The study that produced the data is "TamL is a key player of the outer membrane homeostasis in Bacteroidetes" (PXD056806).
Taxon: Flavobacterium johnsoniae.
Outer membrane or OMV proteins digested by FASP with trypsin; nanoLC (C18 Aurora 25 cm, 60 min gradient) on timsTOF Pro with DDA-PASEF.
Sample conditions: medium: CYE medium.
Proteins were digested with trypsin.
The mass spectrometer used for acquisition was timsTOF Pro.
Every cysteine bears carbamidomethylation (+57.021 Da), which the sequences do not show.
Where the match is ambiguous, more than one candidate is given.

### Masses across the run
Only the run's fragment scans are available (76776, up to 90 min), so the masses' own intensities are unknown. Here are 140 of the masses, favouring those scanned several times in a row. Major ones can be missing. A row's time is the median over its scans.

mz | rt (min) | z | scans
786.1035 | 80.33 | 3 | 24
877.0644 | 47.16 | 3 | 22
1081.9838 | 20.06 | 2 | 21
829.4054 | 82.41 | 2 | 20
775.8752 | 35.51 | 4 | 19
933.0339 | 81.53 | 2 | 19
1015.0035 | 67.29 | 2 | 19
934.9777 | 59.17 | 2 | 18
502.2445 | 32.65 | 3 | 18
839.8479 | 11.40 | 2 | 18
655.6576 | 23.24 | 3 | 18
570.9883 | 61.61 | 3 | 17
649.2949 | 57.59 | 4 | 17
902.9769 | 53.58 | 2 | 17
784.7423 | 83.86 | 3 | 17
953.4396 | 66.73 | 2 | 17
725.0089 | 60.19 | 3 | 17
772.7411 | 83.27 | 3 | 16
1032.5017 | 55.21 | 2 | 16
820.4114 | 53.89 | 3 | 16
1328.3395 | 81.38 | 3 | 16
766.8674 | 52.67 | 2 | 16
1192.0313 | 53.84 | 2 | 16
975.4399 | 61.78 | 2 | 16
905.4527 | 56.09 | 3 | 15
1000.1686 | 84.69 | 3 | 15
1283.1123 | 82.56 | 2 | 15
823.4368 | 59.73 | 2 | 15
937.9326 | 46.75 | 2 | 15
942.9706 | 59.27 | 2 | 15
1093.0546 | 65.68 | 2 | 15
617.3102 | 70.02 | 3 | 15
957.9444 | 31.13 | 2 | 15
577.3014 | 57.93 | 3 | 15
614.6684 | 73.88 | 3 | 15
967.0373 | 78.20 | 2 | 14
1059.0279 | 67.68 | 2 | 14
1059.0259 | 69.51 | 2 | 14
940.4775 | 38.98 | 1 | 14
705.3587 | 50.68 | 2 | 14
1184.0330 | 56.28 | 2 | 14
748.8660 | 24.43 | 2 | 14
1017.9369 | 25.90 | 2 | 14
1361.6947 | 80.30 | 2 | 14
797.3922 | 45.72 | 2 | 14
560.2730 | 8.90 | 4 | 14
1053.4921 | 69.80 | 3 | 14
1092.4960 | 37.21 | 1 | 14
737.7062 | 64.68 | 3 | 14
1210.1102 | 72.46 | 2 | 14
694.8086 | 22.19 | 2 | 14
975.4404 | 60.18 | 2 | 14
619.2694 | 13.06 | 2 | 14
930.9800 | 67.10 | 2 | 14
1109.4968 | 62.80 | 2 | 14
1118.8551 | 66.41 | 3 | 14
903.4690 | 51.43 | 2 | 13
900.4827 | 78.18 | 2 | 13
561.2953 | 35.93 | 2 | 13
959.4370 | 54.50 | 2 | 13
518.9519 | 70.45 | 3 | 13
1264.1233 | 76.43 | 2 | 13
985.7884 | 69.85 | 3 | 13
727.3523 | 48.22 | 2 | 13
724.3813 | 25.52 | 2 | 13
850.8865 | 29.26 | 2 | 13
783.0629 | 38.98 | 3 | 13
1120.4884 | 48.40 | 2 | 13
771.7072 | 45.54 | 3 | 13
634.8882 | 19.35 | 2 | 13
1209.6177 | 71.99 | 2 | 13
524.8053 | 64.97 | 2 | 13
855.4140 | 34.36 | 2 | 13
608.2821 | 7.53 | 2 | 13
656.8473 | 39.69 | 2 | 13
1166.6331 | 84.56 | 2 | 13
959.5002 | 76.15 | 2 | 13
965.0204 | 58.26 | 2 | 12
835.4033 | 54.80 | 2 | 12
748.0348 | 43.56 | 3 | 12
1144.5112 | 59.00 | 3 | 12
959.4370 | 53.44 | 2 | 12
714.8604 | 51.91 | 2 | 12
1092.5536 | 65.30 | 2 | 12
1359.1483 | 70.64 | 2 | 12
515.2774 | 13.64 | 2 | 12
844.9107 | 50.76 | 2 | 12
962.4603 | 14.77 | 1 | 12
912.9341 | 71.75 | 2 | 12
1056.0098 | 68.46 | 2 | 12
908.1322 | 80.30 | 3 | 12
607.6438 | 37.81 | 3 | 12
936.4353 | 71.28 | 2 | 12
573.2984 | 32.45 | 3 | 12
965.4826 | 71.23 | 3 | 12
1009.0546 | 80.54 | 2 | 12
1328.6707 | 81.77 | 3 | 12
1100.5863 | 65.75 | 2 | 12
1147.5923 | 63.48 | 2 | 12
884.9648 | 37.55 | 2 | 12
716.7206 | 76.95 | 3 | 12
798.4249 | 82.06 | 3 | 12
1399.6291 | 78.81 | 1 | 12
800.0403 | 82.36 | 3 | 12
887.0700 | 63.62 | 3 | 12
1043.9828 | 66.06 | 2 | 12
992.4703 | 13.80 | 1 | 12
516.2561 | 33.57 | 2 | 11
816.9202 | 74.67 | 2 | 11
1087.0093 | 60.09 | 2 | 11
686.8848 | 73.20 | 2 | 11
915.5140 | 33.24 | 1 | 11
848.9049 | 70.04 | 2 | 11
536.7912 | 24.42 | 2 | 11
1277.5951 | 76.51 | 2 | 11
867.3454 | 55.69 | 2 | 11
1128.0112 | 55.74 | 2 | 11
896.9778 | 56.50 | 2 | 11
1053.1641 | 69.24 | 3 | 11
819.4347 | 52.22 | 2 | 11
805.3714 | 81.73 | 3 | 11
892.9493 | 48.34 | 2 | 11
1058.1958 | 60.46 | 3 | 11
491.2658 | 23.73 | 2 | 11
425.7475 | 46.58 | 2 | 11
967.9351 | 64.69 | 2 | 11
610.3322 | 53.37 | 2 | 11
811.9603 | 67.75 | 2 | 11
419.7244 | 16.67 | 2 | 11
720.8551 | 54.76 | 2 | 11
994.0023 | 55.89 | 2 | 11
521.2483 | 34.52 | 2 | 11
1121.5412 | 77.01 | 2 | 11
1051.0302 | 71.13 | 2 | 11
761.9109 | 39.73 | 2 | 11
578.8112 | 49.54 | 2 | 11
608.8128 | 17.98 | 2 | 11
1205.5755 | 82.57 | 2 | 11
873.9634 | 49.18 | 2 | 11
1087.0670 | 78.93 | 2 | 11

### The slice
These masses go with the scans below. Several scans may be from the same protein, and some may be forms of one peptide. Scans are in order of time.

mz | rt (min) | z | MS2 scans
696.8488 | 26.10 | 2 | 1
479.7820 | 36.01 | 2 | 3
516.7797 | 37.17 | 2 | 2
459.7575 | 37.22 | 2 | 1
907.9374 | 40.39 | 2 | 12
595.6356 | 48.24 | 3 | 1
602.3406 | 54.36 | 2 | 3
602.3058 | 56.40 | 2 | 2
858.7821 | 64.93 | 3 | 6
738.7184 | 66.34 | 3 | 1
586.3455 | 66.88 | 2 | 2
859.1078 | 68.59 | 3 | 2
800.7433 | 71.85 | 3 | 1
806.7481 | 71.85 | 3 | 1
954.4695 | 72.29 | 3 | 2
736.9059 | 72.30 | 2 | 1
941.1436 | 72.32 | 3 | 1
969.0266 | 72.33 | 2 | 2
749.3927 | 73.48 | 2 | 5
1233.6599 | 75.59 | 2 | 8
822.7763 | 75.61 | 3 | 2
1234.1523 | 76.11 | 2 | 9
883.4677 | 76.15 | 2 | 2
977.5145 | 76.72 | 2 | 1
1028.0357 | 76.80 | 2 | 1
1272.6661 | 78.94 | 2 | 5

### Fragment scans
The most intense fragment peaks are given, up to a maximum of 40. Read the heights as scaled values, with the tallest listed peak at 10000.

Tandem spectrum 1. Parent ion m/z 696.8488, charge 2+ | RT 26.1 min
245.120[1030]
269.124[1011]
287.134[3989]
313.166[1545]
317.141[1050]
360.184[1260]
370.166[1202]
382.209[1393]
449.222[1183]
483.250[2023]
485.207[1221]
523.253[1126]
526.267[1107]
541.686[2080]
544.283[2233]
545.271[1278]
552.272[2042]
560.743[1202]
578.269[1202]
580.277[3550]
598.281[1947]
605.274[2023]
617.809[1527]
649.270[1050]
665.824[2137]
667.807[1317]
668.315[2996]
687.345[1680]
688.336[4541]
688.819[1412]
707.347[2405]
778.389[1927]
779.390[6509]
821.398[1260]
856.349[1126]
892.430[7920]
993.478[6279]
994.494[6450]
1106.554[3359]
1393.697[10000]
What it could be:
* TGGAITNAYTNGPR, 99%
Protein: SusC-like TonB-dependent receptor (Fjoh_0403, A5FMY7)
Labelled peaks: 269.12 [b4-H2O], 287.13 [b4], 382.21 [b5-H2O], 483.25 [b6-H2O], 526.27 [y5-H2O], 544.28 [y5], 545.27 [y10-NH3++], 598.28 [b7-NH3], 617.81 [y12++], 688.34 [parent-NH3++], 707.35 [y6], 778.39 [y7], 892.43 [y8], 993.48 [y9], 1106.55 [y10]

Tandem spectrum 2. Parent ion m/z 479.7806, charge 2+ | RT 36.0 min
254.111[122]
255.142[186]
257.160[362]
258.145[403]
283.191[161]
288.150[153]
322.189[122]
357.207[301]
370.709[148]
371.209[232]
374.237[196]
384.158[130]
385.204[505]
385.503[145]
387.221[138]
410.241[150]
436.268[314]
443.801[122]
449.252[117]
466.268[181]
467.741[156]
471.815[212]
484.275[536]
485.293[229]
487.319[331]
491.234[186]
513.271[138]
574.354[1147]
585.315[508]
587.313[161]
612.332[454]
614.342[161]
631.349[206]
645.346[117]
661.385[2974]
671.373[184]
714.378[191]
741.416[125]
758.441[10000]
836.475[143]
What it could be:
* SLPSSLVQK, 99%
Protein: SusC-like TonB-dependent receptor (Fjoh_0403, A5FMY7)
Labelled peaks: 257.16 [y2-H2O], 258.15 [y2-NH3], 322.19 [y6-H2O++], 357.21 [y3-NH3], 371.21 [y7-NH3++], 374.24 [y3], 385.20 [b4], 387.22 [internal SSLV], 436.27 [y8++], 484.28 [internal PSSLV], 487.32 [y4], 574.35 [y5], 585.32 [b6], 612.33 [internal PSSLVQ], 661.39 [y6], 741.42 [y7-NH3], 758.44 [y7]

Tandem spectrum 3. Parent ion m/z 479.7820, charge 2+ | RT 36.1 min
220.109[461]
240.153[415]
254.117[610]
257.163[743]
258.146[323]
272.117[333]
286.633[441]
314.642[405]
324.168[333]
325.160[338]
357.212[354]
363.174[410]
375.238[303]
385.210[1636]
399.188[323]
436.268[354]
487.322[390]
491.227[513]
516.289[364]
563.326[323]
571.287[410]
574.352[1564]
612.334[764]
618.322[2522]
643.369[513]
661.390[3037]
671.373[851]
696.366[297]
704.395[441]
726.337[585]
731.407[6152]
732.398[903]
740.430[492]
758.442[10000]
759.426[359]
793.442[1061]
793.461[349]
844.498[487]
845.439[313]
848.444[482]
The same precursor as scan 2 and at about the same time. The peaks in common include that scan's b4, y4, y5, y6, y7 and y8++.
What it could be:
* SLPSSLVQK, 99%
Protein: SusC-like TonB-dependent receptor (Fjoh_0403, A5FMY7)
Labelled peaks: 257.16 [y2-H2O], 258.15 [y2-NH3], 357.21 [y3-NH3], 385.21 [b4], 436.27 [y8++], 487.32 [y4], 574.35 [y5], 612.33 [internal PSSLVQ], 643.37 [y6-H2O], 661.39 [y6], 740.43 [y7-H2O], 758.44 [y7]

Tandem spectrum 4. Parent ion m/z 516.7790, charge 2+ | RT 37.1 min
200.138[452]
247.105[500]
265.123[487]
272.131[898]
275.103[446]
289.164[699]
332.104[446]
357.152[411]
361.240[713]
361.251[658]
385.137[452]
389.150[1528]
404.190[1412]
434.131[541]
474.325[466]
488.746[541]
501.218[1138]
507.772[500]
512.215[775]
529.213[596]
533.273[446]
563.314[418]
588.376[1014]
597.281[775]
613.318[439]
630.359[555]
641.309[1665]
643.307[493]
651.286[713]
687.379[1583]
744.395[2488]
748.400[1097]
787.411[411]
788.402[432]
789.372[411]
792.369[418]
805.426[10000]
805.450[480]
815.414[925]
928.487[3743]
What it could be:
* NIGCNLTIK, 99%
Protein: SusC-like TonB-dependent receptor (Fjoh_0403, A5FMY7)
Labelled peaks: 200.14 [a2], 361.24 [y3], 474.33 [y4], 507.77 [parent-H2O++], 588.38 [y5], 748.40 [y6], 787.41 [y7-H2O], 788.40 [y7-NH3], 805.43 [y7]

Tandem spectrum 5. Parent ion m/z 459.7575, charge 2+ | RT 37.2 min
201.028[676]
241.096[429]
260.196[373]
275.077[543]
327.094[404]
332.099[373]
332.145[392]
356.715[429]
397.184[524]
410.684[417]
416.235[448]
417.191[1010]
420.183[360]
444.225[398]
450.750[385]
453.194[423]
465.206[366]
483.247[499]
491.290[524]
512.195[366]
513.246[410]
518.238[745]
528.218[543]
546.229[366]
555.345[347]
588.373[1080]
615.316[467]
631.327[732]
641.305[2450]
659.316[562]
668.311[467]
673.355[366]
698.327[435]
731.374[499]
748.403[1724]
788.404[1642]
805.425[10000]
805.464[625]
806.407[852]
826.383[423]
Against scan 4, the neutral mass is about 114.04 Da lighter. Shared peaks include that scan's y5, y6 and y7.
What it could be:
* IGCNLTIK, 98%
Protein: SusC-like TonB-dependent receptor (Fjoh_0403, A5FMY7)
Labelled peaks: 260.20 [y2], 450.75 [parent-H2O++], 588.37 [y5], 631.33 [a6], 641.31 [b6-H2O], 659.32 [b6], 731.37 [y6-NH3], 748.40 [y6], 788.40 [y7-NH3], 805.43 [y7]

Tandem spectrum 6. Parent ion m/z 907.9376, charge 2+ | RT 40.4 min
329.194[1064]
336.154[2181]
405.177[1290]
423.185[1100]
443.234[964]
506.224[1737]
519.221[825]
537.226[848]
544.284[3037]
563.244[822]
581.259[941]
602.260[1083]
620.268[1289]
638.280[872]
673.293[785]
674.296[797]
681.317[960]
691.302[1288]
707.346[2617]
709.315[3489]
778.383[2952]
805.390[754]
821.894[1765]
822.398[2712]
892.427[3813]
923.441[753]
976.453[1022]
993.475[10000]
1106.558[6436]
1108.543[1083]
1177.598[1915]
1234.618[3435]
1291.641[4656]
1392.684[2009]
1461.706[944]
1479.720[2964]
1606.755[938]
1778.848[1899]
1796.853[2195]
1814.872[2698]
Against scan 1, this peptide measures about 422.18 Da heavier. The peaks in common include scan 1's y5, y6, y7, y8, y9 and y10. Moved by the same mass: that scan's b4 to 709.32 (b8 here).
What it could be:
* TAYSTGGAITNAYTNGPR, 99%
Protein: SusC-like TonB-dependent receptor (Fjoh_0403, A5FMY7)
Labelled peaks: 329.19 [y3], 336.15 [b3], 405.18 [b4-H2O], 423.19 [b4], 443.23 [y4], 506.22 [b5-H2O], 544.28 [y5], 563.24 [b6-H2O], 581.26 [b6], 620.27 [b7-H2O], 638.28 [b7], 681.32 [a8], 691.30 [b8-H2O], 707.35 [y6], 709.32 [b8], 778.38 [y7], 821.89 [y16++], 822.40 [b9], 892.43 [y8], 923.44 [b10], 976.45 [y9-NH3], 993.48 [y9], 1106.56 [y10], 1177.60 [y11], 1234.62 [y12], 1291.64 [y13], 1392.68 [y14], 1461.71 [y15-H2O], 1479.72 [y15], 1814.87 [parent]

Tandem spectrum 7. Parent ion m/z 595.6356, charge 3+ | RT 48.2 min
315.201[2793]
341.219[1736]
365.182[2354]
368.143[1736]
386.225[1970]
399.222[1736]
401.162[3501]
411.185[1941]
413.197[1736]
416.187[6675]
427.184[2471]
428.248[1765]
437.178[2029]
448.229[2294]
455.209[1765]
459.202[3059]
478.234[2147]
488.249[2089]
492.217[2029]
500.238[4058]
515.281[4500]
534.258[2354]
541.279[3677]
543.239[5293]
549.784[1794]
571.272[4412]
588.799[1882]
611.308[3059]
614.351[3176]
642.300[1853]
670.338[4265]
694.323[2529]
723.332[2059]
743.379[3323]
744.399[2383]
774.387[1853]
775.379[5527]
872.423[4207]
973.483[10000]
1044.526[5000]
What it could be:
* AVVAEEAAATEEVEAAPK, 99%
Protein: Large ribosomal subunit protein bL21 (rplU, A5FJP5)
Labelled peaks: 315.20 [y3], 341.22 [b4], 399.22 [internal VVAE], 401.16 [internal AEEA], 478.23 [y9-H2O++], 515.28 [y5], 614.35 [y6], 670.34 [b7], 743.38 [y7], 872.42 [y8], 973.48 [y9], 1044.53 [y10]

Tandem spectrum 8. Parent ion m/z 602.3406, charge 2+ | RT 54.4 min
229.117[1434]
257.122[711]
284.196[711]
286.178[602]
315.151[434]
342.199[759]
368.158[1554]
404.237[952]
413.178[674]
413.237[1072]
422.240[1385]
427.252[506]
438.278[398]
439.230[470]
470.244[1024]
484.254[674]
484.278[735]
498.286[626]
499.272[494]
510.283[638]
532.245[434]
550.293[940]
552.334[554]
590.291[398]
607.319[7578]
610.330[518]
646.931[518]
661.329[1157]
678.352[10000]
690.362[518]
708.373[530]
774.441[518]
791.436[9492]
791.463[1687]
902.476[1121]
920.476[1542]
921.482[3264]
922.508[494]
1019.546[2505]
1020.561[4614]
What it could be:
* AIVEIAGQQFK, 99%
Protein: Large ribosomal subunit protein bL21 (rplU, A5FJP5)
Labelled peaks: 229.12 [internal VE], 257.12 [internal QQ], 284.20 [b3], 342.20 [internal IVE], 413.24 [b4], 422.24 [y3], 510.28 [y9++], 550.29 [y4], 590.29 [y5-NH3], 607.32 [y5], 661.33 [y6-NH3], 678.35 [y6], 791.44 [y7], 902.48 [y8-H2O], 920.48 [y8], 1019.55 [y9]

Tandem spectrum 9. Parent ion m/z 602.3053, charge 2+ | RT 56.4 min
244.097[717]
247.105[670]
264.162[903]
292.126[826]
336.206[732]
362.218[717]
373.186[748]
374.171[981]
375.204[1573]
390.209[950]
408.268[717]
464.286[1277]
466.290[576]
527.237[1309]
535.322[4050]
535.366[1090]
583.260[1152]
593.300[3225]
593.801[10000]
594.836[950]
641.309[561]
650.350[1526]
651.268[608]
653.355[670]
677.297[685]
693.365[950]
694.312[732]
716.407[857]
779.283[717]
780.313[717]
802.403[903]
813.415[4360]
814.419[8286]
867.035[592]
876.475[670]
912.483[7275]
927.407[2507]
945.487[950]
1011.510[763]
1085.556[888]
What it could be:
* QYVYDAGFIK, 99%
Protein: SusC-like TonB-dependent receptor (Fjoh_0403, A5FMY7)
Labelled peaks: 292.13 [b2], 373.19 [b3-H2O], 374.17 [b3-NH3], 464.29 [y4], 535.32 [y5], 593.30 [parent-H2O++], 650.35 [y6], 651.27 [b5-H2O], 780.31 [b7-NH3], 813.42 [y7], 912.48 [y8]

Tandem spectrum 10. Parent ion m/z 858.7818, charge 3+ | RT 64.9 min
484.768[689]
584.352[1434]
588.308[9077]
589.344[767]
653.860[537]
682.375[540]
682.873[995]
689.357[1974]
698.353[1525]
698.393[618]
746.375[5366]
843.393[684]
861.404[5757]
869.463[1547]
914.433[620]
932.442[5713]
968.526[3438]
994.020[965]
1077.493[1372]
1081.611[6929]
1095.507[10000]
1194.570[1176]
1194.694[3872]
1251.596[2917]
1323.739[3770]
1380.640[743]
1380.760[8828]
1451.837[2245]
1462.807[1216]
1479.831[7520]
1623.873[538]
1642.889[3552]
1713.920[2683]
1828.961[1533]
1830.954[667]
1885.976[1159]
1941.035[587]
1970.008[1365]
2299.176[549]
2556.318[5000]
What it could be:
* RNTLVNGGGVILEGVYADGTPNTTR, 99%
Protein: SusC-like TonB-dependent receptor (Fjoh_0403, A5FMY7)
Labelled peaks: 484.77 [b10++], 584.35 [b5], 588.31 [y5], 653.86 [b13-NH3++], 682.38 [b14-NH3++], 689.36 [y6], 698.39 [b6], 746.38 [y7], 843.39 [y8-H2O], 861.40 [y8], 869.46 [b9], 914.43 [y9-H2O], 932.44 [y9], 968.53 [b10], 994.02 [b20++], 1077.49 [y10-H2O], 1081.61 [b11], 1095.51 [y10], 1194.57 [y11], 1194.69 [b12], 1251.60 [y12], 1323.74 [b13], 1380.64 [y13], 1380.76 [b14], 1451.84 [a15], 1462.81 [b15-NH3], 1479.83 [b15], 1642.89 [b16], 1713.92 [b17], 1828.96 [b18], 1885.98 [b19], 1970.01 [b20-NH3], 2299.18 [b23]

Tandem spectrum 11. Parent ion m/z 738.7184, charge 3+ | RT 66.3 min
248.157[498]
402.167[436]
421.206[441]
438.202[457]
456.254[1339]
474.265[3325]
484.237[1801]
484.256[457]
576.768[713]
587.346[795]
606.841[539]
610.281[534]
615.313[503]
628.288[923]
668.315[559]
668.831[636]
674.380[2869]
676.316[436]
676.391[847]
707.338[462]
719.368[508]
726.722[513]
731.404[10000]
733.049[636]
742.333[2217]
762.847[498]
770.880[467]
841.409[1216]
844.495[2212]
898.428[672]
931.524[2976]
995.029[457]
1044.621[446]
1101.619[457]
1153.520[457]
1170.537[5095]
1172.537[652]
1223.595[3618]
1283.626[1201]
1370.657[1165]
What it could be:
* PESGLGSNVGSQGLSIGSLPTTR, 99%
Protein: SusC-like TonB-dependent receptor (Fjoh_0403, A5FMY7)
Labelled peaks: 456.25 [y4-H2O], 474.27 [y4], 484.24 [b5], 587.35 [y5], 606.84 [y12-NH3++], 610.28 [b7-H2O], 628.29 [b7], 674.38 [y6], 731.40 [y7], 733.05 [parent-NH3+++], 742.33 [b8], 841.41 [b9], 844.50 [y8], 898.43 [b10], 931.52 [y9], 1044.62 [y10], 1101.62 [y11], 1153.52 [b13-NH3], 1170.54 [b13], 1283.63 [b14], 1370.66 [b15]

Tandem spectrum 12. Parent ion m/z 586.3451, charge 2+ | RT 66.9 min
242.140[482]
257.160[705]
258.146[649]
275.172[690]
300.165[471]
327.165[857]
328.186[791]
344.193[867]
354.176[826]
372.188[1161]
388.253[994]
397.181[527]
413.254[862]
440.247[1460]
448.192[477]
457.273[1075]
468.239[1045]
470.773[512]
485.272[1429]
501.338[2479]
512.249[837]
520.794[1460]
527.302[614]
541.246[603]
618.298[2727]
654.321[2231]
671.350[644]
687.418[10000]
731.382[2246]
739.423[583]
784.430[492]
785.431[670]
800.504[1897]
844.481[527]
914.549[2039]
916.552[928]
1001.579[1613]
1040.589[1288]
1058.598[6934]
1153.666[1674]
What it could be:
* IGSNLWIIQK, 99%
Protein: SusC-like TonB-dependent receptor (Fjoh_0403, A5FMY7)
Labelled peaks: 257.16 [y2-H2O], 258.15 [b3], 275.17 [y2], 344.19 [a4], 354.18 [b4-H2O], 372.19 [b4], 388.25 [y3], 413.25 [internal LWI], 457.27 [a5], 468.24 [b5-NH3], 485.27 [b5], 501.34 [y4], 520.79 [y9-H2O++], 527.30 [internal NLWI], 654.32 [b6-NH3], 671.35 [b6], 687.42 [y5], 784.43 [b7], 800.50 [y6], 914.55 [y7], 1001.58 [y8], 1040.59 [y9-H2O], 1058.60 [y9]

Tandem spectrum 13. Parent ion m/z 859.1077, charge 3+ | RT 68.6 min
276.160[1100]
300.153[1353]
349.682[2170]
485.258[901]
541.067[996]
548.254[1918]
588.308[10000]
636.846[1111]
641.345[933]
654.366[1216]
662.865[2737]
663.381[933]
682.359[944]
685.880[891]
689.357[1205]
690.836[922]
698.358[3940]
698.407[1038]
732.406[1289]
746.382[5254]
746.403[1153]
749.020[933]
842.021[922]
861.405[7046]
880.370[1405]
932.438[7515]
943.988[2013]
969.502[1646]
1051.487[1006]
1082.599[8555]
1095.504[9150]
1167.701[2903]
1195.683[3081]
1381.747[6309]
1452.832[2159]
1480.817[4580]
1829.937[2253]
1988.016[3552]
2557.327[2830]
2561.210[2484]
Against scan 10, this peptide measures about 0.98 Da heavier. Recurring here: that scan's y5, y6, y7, y8, y9 and y10. Shifted by that mass, divided by the ion's charge: scan 10's b10 to 969.50, b10++ to 485.26, b11 to 1082.60, b12 to 1195.68, b14 to 1381.75.
What it could be:
* RNTLVN(deam)GGGVILEGVYADGTPNTTR, 65%
* RN(deam)TLVNGGGVILEGVYADGTPNTTR, 20%
Protein: SusC-like TonB-dependent receptor (Fjoh_0403, A5FMY7)
Labelled peaks under the best match: 300.15 [internal LEG], 485.26 [b10++], 548.25 [y10++], 588.31 [y5], 662.87 [b13++], 682.36 [b6-NH3], 689.36 [y6], 690.84 [y13++], 732.41 [b15-NH3++], 746.38 [y7], 861.41 [y8], 932.44 [y9], 943.99 [b19++], 969.50 [b10], 1082.60 [b11], 1095.50 [y10], 1195.68 [b12], 1381.75 [b14], 1480.82 [b15], 1829.94 [b18], 1988.02 [b20]

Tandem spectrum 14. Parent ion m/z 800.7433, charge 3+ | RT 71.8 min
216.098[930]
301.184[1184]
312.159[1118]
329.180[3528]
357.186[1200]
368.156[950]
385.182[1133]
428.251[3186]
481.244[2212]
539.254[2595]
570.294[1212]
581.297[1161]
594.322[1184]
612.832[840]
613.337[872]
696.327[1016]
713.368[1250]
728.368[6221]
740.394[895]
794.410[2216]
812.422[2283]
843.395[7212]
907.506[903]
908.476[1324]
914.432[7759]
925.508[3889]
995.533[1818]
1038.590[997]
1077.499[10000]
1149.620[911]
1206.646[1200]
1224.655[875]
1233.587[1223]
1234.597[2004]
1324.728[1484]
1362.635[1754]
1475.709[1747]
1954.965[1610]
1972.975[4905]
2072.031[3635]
What it could be:
* NTLVNGGGVILEGVYADGTPNT(-h2o)TR, 40%
* NTLVNGGGVILEGVYADGTPNTT(-h2o)R, 40%
Protein: SusC-like TonB-dependent receptor (Fjoh_0403, A5FMY7)
Labelled peaks under the best match: 216.10 [b2], 301.18 [a3], 312.16 [b3-NH3], 329.18 [b3], 428.25 [b4], 539.25 [y10++], 570.29 [y5], 581.30 [b6-H2O], 696.33 [b8-NH3], 713.37 [b8], 728.37 [y7], 794.41 [b9-H2O], 812.42 [b9], 843.40 [y8], 907.51 [b10-H2O], 908.48 [b10-NH3], 914.43 [y9], 925.51 [b10], 1038.59 [b11], 1077.50 [y10], 1149.62 [b12-H2O], 1206.65 [b13-H2O], 1224.66 [b13], 1233.59 [y12], 1362.64 [y13], 1475.71 [y14], 1954.97 [y20-H2O], 1972.98 [y20], 2072.03 [y21]

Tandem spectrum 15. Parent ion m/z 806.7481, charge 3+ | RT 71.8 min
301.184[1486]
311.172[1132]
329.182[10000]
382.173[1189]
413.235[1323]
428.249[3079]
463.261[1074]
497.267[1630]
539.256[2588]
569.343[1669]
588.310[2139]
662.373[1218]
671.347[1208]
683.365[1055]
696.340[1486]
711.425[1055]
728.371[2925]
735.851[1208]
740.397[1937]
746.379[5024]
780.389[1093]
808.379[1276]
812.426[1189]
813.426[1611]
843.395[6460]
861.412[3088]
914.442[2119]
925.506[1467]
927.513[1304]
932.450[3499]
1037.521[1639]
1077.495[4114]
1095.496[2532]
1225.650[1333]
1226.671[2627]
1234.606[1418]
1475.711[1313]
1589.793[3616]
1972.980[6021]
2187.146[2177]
Compared with scan 10, the neutral mass is about 156.10 Da lighter. Recurring here: that scan's y5, y7, y8, y9 and y10. Moved by the same mass: that scan's b5 to 428.25 (b4 here), b10 to 812.43 (b9 here), b11 to 925.51 (b10 here).
What it could be:
* NTLVNGGGVILEGVYADGTPNTTR, 90%
Protein: SusC-like TonB-dependent receptor (Fjoh_0403, A5FMY7)
Labelled peaks: 301.18 [a3], 311.17 [b3-H2O], 329.18 [b3], 428.25 [b4], 539.26 [y10-H2O++], 588.31 [y5], 671.35 [y6-H2O], 696.34 [b8-NH3], 728.37 [y7-H2O], 746.38 [y7], 812.43 [b9], 843.40 [y8-H2O], 861.41 [y8], 914.44 [y9-H2O], 925.51 [b10], 932.45 [y9], 1077.50 [y10-H2O], 1095.50 [y10], 1475.71 [y14-H2O], 1589.79 [y15-NH3], 1972.98 [y20-H2O]

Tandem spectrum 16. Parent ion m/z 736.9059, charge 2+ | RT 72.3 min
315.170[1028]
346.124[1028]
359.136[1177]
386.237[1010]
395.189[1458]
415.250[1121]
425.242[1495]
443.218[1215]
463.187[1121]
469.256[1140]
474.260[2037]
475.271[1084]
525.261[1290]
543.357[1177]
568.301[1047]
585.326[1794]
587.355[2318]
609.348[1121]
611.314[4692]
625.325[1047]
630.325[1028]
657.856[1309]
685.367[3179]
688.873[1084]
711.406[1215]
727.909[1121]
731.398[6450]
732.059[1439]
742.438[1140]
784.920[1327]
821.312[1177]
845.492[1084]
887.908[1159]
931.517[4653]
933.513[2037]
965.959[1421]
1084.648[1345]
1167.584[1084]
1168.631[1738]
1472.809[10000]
Relative to scan 11, the neutral mass is about 741.34 Da lighter. Recurring here: scan 11's y4, y5, y7 and y9.
What it could be:
* VGSQGLSIGSLPTTR, 80%
Protein: SusC-like TonB-dependent receptor (Fjoh_0403, A5FMY7), if the peptide is right
Labelled peaks: 474.26 [y4], 525.26 [b6-NH3], 587.36 [y5], 611.31 [b7-H2O], 727.91 [parent-H2O++], 731.40 [y7], 931.52 [y9], 1472.81 [parent]

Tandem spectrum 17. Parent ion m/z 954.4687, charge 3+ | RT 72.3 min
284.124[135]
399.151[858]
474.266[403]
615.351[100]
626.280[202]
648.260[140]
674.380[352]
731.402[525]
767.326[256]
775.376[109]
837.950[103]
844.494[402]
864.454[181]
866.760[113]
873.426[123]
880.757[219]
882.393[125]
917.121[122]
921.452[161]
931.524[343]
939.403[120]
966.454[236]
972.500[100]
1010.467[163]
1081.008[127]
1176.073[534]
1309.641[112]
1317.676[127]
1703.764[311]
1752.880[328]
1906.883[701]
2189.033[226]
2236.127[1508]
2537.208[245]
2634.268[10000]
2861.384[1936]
What it could be: not identified

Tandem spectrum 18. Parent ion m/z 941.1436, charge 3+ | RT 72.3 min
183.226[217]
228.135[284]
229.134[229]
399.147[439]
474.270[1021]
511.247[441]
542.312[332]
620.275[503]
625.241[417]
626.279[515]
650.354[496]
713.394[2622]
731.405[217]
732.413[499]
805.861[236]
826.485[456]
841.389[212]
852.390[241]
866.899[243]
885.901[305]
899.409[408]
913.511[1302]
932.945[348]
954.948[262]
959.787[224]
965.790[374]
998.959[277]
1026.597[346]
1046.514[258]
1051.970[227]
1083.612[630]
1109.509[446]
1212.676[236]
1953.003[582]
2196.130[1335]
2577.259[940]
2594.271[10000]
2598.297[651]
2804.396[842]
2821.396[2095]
What it could be:
* NIPDADPESGLGSNVGSQGLSIGS(-h2o)LPTTR, 35%
Protein: SusC-like TonB-dependent receptor (Fjoh_0403, A5FMY7), if the peptide is right
Labelled peaks: 228.14 [b2], 474.27 [y4], 511.25 [b5], 542.31 [y11++], 626.28 [b6], 713.39 [y7], 826.49 [y8], 913.51 [y9], 1026.60 [y10], 1083.61 [y11], 1109.51 [b11], 1953.00 [y21-NH3], 2196.13 [y23], 2577.26 [y27-NH3], 2594.27 [y27], 2821.40 [parent]

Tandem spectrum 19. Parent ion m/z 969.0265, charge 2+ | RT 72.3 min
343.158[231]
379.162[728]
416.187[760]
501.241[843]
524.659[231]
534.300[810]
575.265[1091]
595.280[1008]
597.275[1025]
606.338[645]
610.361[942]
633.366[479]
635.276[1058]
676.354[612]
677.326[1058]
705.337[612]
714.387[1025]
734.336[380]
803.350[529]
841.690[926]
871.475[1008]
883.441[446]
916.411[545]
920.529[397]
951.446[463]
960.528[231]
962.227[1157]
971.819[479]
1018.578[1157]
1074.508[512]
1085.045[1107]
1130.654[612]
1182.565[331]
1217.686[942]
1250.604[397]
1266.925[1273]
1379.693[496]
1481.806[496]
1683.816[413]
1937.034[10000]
What it could be:
* EVNITYSLPSSLVQKMK, 90%
Protein: SusC-like TonB-dependent receptor (Fjoh_0403, A5FMY7)
Labelled peaks: 343.16 [b3], 534.30 [y4], 633.37 [y5], 920.53 [y8], 960.53 [parent-NH3++], 1130.65 [y10], 1217.69 [y11], 1481.81 [y13], 1937.03 [parent]

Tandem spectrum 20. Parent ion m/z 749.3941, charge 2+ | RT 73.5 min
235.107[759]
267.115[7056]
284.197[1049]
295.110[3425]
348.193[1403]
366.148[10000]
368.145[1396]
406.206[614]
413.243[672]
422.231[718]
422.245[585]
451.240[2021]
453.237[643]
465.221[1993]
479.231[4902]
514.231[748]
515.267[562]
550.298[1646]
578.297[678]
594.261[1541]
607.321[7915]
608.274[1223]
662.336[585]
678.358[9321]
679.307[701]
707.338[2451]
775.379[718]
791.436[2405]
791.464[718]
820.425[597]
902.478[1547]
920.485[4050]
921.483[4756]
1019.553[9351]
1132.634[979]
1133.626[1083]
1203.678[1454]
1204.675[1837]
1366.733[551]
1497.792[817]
Compared with scan 8, this peptide measures about 294.11 Da heavier. Recurring here: scan 8's y3, y4, y5, y6, y7, y8 and y9. Moved by the same mass: that scan's b3 to 578.30 (b5 here), b4 to 707.34 (b6 here).
What it could be:
* MYAIVEIAGQQFK, 99%
Protein: Large ribosomal subunit protein bL21 (rplU, A5FJP5)
Labelled peaks: 235.11 [internal YA], 267.12 [a2], 284.20 [internal AIV], 295.11 [b2], 348.19 [internal YAI], 366.15 [b3], 422.25 [y3], 451.24 [a4], 479.23 [b4], 550.30 [y4], 578.30 [b5], 607.32 [y5], 678.36 [y6], 707.34 [b6], 791.44 [y7], 820.43 [b7], 902.48 [y8-H2O], 920.49 [y8], 1019.55 [y9], 1132.63 [y10], 1203.68 [y11], 1204.68 [y11 iso1], 1366.73 [y12]

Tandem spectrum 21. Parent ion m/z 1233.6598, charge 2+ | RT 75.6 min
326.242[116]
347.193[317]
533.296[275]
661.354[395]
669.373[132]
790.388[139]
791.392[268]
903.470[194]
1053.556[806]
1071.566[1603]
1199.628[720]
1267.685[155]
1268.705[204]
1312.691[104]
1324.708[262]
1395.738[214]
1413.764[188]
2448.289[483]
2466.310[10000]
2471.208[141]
What it could be:
* VLLLDDNGNVTLGAPAIEGASVEAK, 99%
Protein: Large ribosomal subunit protein bL21 (rplU, A5FJP5)
Labelled peaks: 326.24 [b3], 347.19 [y3], 533.30 [y5], 661.35 [y7], 669.37 [b6], 790.39 [y8], 903.47 [y9], 1053.56 [b10], 1071.57 [y11], 1199.63 [y13], 1267.69 [b12], 1312.69 [y14], 1324.71 [b13], 1395.74 [b14], 1413.76 [y15], 2466.31 [parent]

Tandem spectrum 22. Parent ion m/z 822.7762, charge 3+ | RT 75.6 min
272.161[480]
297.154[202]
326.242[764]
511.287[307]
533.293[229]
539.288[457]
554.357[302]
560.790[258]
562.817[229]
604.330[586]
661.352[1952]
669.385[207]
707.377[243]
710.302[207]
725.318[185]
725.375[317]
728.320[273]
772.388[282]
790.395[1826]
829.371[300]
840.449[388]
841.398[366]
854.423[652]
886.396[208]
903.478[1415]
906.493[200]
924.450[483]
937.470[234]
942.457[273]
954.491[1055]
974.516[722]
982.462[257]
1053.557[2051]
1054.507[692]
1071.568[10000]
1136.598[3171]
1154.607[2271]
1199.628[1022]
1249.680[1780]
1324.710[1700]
The same neutral mass as scan 21, at another charge and at about the same time. Recurring here: that scan's b10, b13, y5, y7, y8, y9, y11 and y13.
What it could be:
* VLLLDDNGNVTLGAPAIEGASVEAK, 99%
Protein: Large ribosomal subunit protein bL21 (rplU, A5FJP5)
Labelled peaks: 272.16 [internal TLG], 297.15 [internal GAPA], 326.24 [b3], 533.29 [y5], 554.36 [b5], 604.33 [y6], 661.35 [y7], 669.39 [b6], 707.38 [y15++], 772.39 [y8-H2O], 790.40 [y8], 840.45 [b8], 903.48 [y9], 937.47 [b9-NH3], 954.49 [b9], 974.52 [y10], 1053.56 [b10], 1071.57 [y11], 1136.60 [b11-H2O], 1154.61 [b11], 1199.63 [y13], 1249.68 [b12-H2O], 1324.71 [b13]

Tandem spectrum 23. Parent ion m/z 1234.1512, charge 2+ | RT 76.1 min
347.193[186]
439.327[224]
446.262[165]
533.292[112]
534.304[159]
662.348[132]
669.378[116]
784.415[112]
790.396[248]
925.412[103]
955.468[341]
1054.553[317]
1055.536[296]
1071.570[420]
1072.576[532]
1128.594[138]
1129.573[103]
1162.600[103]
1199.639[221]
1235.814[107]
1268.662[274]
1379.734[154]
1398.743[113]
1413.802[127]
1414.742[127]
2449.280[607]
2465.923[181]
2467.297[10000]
Relative to scan 22, the neutral mass is about 0.98 Da heavier. Recurring here: that scan's b6, y5, y8, y11 and y13. Moved by the same mass: that scan's b9 to 955.47, b10 to 1054.55.
What it could be:
* VLLLDDN(deam)GNVTLGAPAIEGASVEAK, 85%
Protein: Large ribosomal subunit protein bL21 (rplU, A5FJP5)
Labelled peaks: 347.19 [y3], 439.33 [b4], 446.26 [y4], 533.29 [y5], 669.38 [b6], 784.42 [b7], 790.40 [y8], 955.47 [b9], 1054.55 [b10], 1071.57 [y11], 1072.58 [y11 iso1], 1199.64 [y13], 1268.66 [b12], 2467.30 [parent]

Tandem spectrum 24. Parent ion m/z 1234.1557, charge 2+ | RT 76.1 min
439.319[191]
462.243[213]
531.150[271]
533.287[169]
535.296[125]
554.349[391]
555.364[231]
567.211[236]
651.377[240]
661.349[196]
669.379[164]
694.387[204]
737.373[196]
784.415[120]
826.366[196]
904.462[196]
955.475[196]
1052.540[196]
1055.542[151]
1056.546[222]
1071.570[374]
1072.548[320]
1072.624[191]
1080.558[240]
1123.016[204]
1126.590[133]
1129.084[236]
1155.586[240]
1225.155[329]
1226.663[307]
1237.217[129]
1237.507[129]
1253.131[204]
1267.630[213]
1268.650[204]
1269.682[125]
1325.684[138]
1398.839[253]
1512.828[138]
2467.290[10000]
The same precursor as scan 23 and at about the same time. Shared peaks include that scan's b4, b6, b7, b9, b12, y5 and y11.
What it could be:
* VLLLDDN(deam)GNVTLGAPAIEGASVEAK, 85%
Protein: Large ribosomal subunit protein bL21 (rplU, A5FJP5)
Labelled peaks: 439.32 [b4], 533.29 [y5], 554.35 [b5], 651.38 [b6-H2O], 661.35 [y7], 669.38 [b6], 784.42 [b7], 955.48 [b9], 1071.57 [y11], 1155.59 [b11], 1225.16 [parent-H2O++], 1268.65 [b12], 1325.68 [b13], 1512.83 [y16], 2467.29 [parent]

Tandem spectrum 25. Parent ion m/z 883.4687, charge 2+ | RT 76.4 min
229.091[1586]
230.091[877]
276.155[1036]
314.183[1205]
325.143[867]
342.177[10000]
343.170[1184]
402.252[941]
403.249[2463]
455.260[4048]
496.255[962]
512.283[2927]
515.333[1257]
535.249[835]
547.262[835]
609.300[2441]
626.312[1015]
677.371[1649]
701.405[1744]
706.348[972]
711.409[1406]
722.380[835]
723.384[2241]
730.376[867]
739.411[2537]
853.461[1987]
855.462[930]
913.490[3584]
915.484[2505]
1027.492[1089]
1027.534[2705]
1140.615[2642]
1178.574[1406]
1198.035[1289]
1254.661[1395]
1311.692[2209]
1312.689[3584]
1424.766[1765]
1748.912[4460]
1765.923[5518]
What it could be:
* NNIIGNINPDWIGGIR, 99%
Protein: SusC-like TonB-dependent receptor (Fjoh_0403, A5FMY7)
Labelled peaks: 229.09 [b2], 314.18 [a3], 342.18 [b3], 402.25 [y4], 455.26 [b4], 512.28 [b5], 515.33 [y5], 609.30 [b6-NH3], 701.41 [y6], 722.38 [b7-NH3], 739.41 [b7], 853.46 [b8], 913.49 [y8], 1027.53 [y9], 1140.62 [y10], 1254.66 [y11], 1311.69 [y12], 1424.77 [y13]

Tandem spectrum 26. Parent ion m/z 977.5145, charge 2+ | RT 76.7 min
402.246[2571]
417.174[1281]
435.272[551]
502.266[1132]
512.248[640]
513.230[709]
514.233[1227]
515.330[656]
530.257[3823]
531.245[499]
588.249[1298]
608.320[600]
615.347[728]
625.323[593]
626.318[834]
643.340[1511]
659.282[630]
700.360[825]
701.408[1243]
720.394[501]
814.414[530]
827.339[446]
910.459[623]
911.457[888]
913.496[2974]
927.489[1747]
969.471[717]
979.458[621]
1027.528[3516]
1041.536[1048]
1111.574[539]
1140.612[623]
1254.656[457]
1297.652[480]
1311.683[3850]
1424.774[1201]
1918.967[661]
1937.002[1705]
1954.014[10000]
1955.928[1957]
Relative to scan 25, the neutral mass is about 188.09 Da heavier. Shared peaks include scan 25's y5, y6, y8, y9, y10, y11, y12 and y13. Shifted by that mass: scan 25's b2 to 417.17 (b4 here), b3 to 530.26 (b5 here), b4 to 643.34 (b6 here), b5 to 700.36 (b7 here), b7 to 927.49 (b9 here).
What it could be:
* STNNIIGNINPDWIGGIR, 99%
Protein: SusC-like TonB-dependent receptor (Fjoh_0403, A5FMY7)
Labelled peaks: 402.25 [y4], 417.17 [b4], 502.27 [a5], 512.25 [b5-H2O], 513.23 [b5-NH3], 515.33 [y5], 530.26 [b5], 615.35 [a6], 625.32 [b6-H2O], 626.32 [b6-NH3], 643.34 [b6], 700.36 [b7], 701.41 [y6], 814.41 [b8], 910.46 [b9-NH3], 913.50 [y8], 927.49 [b9], 1027.53 [y9], 1041.54 [b10], 1140.61 [y10], 1254.66 [y11], 1311.68 [y12], 1424.77 [y13], 1954.01 [parent]

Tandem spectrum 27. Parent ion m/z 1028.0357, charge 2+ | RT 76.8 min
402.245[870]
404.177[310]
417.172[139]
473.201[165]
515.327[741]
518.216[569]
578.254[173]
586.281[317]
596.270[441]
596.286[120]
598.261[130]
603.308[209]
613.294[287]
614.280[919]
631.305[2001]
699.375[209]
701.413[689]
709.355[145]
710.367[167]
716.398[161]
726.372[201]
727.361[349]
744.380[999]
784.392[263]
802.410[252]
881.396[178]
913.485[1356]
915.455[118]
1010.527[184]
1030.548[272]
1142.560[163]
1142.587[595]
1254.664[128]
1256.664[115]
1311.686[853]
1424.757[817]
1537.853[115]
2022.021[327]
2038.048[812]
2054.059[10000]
Compared with scan 26, the neutral mass is about 101.04 Da heavier. The peaks in common include scan 26's y4, y5, y6, y8, y11, y12 and y13. Moved by the same mass: scan 26's b4 to 518.22 (b5 here), b5 to 631.31 (b6 here), b6 to 744.38 (b7 here), b8 to 915.46 (b9 here), b10 to 1142.59 (b11 here).
What it could be:
* TSTNNIIGNINPDWIGGIR, 99%
Protein: SusC-like TonB-dependent receptor (Fjoh_0403, A5FMY7)
Labelled peaks: 402.25 [y4], 404.18 [b4], 417.17 [internal STNN], 515.33 [y5], 518.22 [b5], 603.31 [a6], 613.29 [b6-H2O], 614.28 [b6-NH3], 631.31 [b6], 701.41 [y6], 716.40 [a7], 726.37 [b7-H2O], 727.36 [b7-NH3], 744.38 [b7], 784.39 [b8-NH3], 913.49 [y8], 915.46 [b9], 1010.53 [b10-H2O], 1142.59 [b11], 1254.66 [y11], 1311.69 [y12], 1424.76 [y13], 1537.85 [y14]

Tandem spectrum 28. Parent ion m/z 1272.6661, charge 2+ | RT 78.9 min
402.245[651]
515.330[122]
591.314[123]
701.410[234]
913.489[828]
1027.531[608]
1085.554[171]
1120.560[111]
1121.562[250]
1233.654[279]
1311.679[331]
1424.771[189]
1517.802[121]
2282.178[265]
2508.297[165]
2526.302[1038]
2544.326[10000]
Compared with scan 27, this peptide measures about 489.26 Da heavier. Recurring here: scan 27's y4, y5, y6, y8, y12 and y13. Shifted by that mass: that scan's b6 to 1120.56 (b10 here), b7 to 1233.65 (b11 here).
What it could be:
* YVINTSTNNIIGNINPDWIGGIR, 90%
Protein: SusC-like TonB-dependent receptor (Fjoh_0403, A5FMY7)
Labelled peaks: 402.25 [y4], 515.33 [y5], 591.31 [b5], 701.41 [y6], 913.49 [y8], 1027.53 [y9], 1120.56 [b10], 1233.65 [b11], 1311.68 [y12], 1424.77 [y13], 1517.80 [b14], 2282.18 [y21], 2544.33 [parent]

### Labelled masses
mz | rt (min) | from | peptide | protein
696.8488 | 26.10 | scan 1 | TGGAITNAYTNGPR | SusC-like TonB-dependent receptor (A5FMY7)
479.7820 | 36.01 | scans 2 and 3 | SLPSSLVQK | SusC-like TonB-dependent receptor (A5FMY7)
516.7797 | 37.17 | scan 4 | NIGCNLTIK | SusC-like TonB-dependent receptor (A5FMY7)
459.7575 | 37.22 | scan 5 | IGCNLTIK | SusC-like TonB-dependent receptor (A5FMY7)
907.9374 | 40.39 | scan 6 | TAYSTGGAITNAYTNGPR | SusC-like TonB-dependent receptor (A5FMY7)
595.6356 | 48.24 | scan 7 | AVVAEEAAATEEVEAAPK | rplU
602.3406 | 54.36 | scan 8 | AIVEIAGQQFK | rplU
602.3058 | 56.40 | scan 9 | QYVYDAGFIK | SusC-like TonB-dependent receptor (A5FMY7)
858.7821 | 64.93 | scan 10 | RNTLVNGGGVILEGVYADGTPNTTR | SusC-like TonB-dependent receptor (A5FMY7)
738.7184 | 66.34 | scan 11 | PESGLGSNVGSQGLSIGSLPTTR | SusC-like TonB-dependent receptor (A5FMY7)
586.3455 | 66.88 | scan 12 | IGSNLWIIQK | SusC-like TonB-dependent receptor (A5FMY7)
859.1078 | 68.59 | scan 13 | RNTLVN(deam)GGGVILEGVYADGTPNTTR (site uncertain) | SusC-like TonB-dependent receptor (A5FMY7)
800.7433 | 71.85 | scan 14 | NTLVNGGGVILEGVYADGTPNT(-h2o)TR (site uncertain) | SusC-like TonB-dependent receptor (A5FMY7)
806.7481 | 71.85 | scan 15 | NTLVNGGGVILEGVYADGTPNTTR | SusC-like TonB-dependent receptor (A5FMY7)
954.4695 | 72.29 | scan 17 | unlabelled | -
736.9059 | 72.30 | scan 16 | VGSQGLSIGSLPTTR (uncertain) | SusC-like TonB-dependent receptor (A5FMY7), if the peptide is right
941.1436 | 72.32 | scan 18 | NIPDADPESGLGSNVGSQGLSIGS(-h2o)LPTTR (only a guess) | SusC-like TonB-dependent receptor (A5FMY7), if the peptide is right
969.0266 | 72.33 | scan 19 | EVNITYSLPSSLVQKMK | SusC-like TonB-dependent receptor (A5FMY7)
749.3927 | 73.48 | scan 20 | MYAIVEIAGQQFK | rplU
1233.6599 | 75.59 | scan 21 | VLLLDDNGNVTLGAPAIEGASVEAK | rplU
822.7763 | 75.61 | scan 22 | VLLLDDNGNVTLGAPAIEGASVEAK | rplU
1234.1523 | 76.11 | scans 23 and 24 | VLLLDDN(deam)GNVTLGAPAIEGASVEAK | rplU
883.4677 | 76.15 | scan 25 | NNIIGNINPDWIGGIR | SusC-like TonB-dependent receptor (A5FMY7)
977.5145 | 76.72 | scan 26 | STNNIIGNINPDWIGGIR | SusC-like TonB-dependent receptor (A5FMY7)
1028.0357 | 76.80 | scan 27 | TSTNNIIGNINPDWIGGIR | SusC-like TonB-dependent receptor (A5FMY7)
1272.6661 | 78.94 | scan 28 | YVINTSTNNIIGNINPDWIGGIR | SusC-like TonB-dependent receptor (A5FMY7)

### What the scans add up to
- Scans 1, 2, 3, 4, 5, 6, 9, 10, 11, 12, 13, 14, 15, 19, 25, 26, 27 and 28: 15 peptides of SusC-like TonB-dependent receptor (Fjoh_0403, A5FMY7). These scans cover residues 882-904, 954-996, 998-1007, 1010-1026, 1035-1044 and 1051-1082 of its 1083 residues. Scans 16 and 18 may belong here too.
- Scans 7, 8, 20, 21, 22, 23 and 24: 4 peptides of Large ribosomal subunit protein bL21 (rplU, A5FJP5). These scans cover residues 1-13, 38-62 and 115-132 of its 147 residues.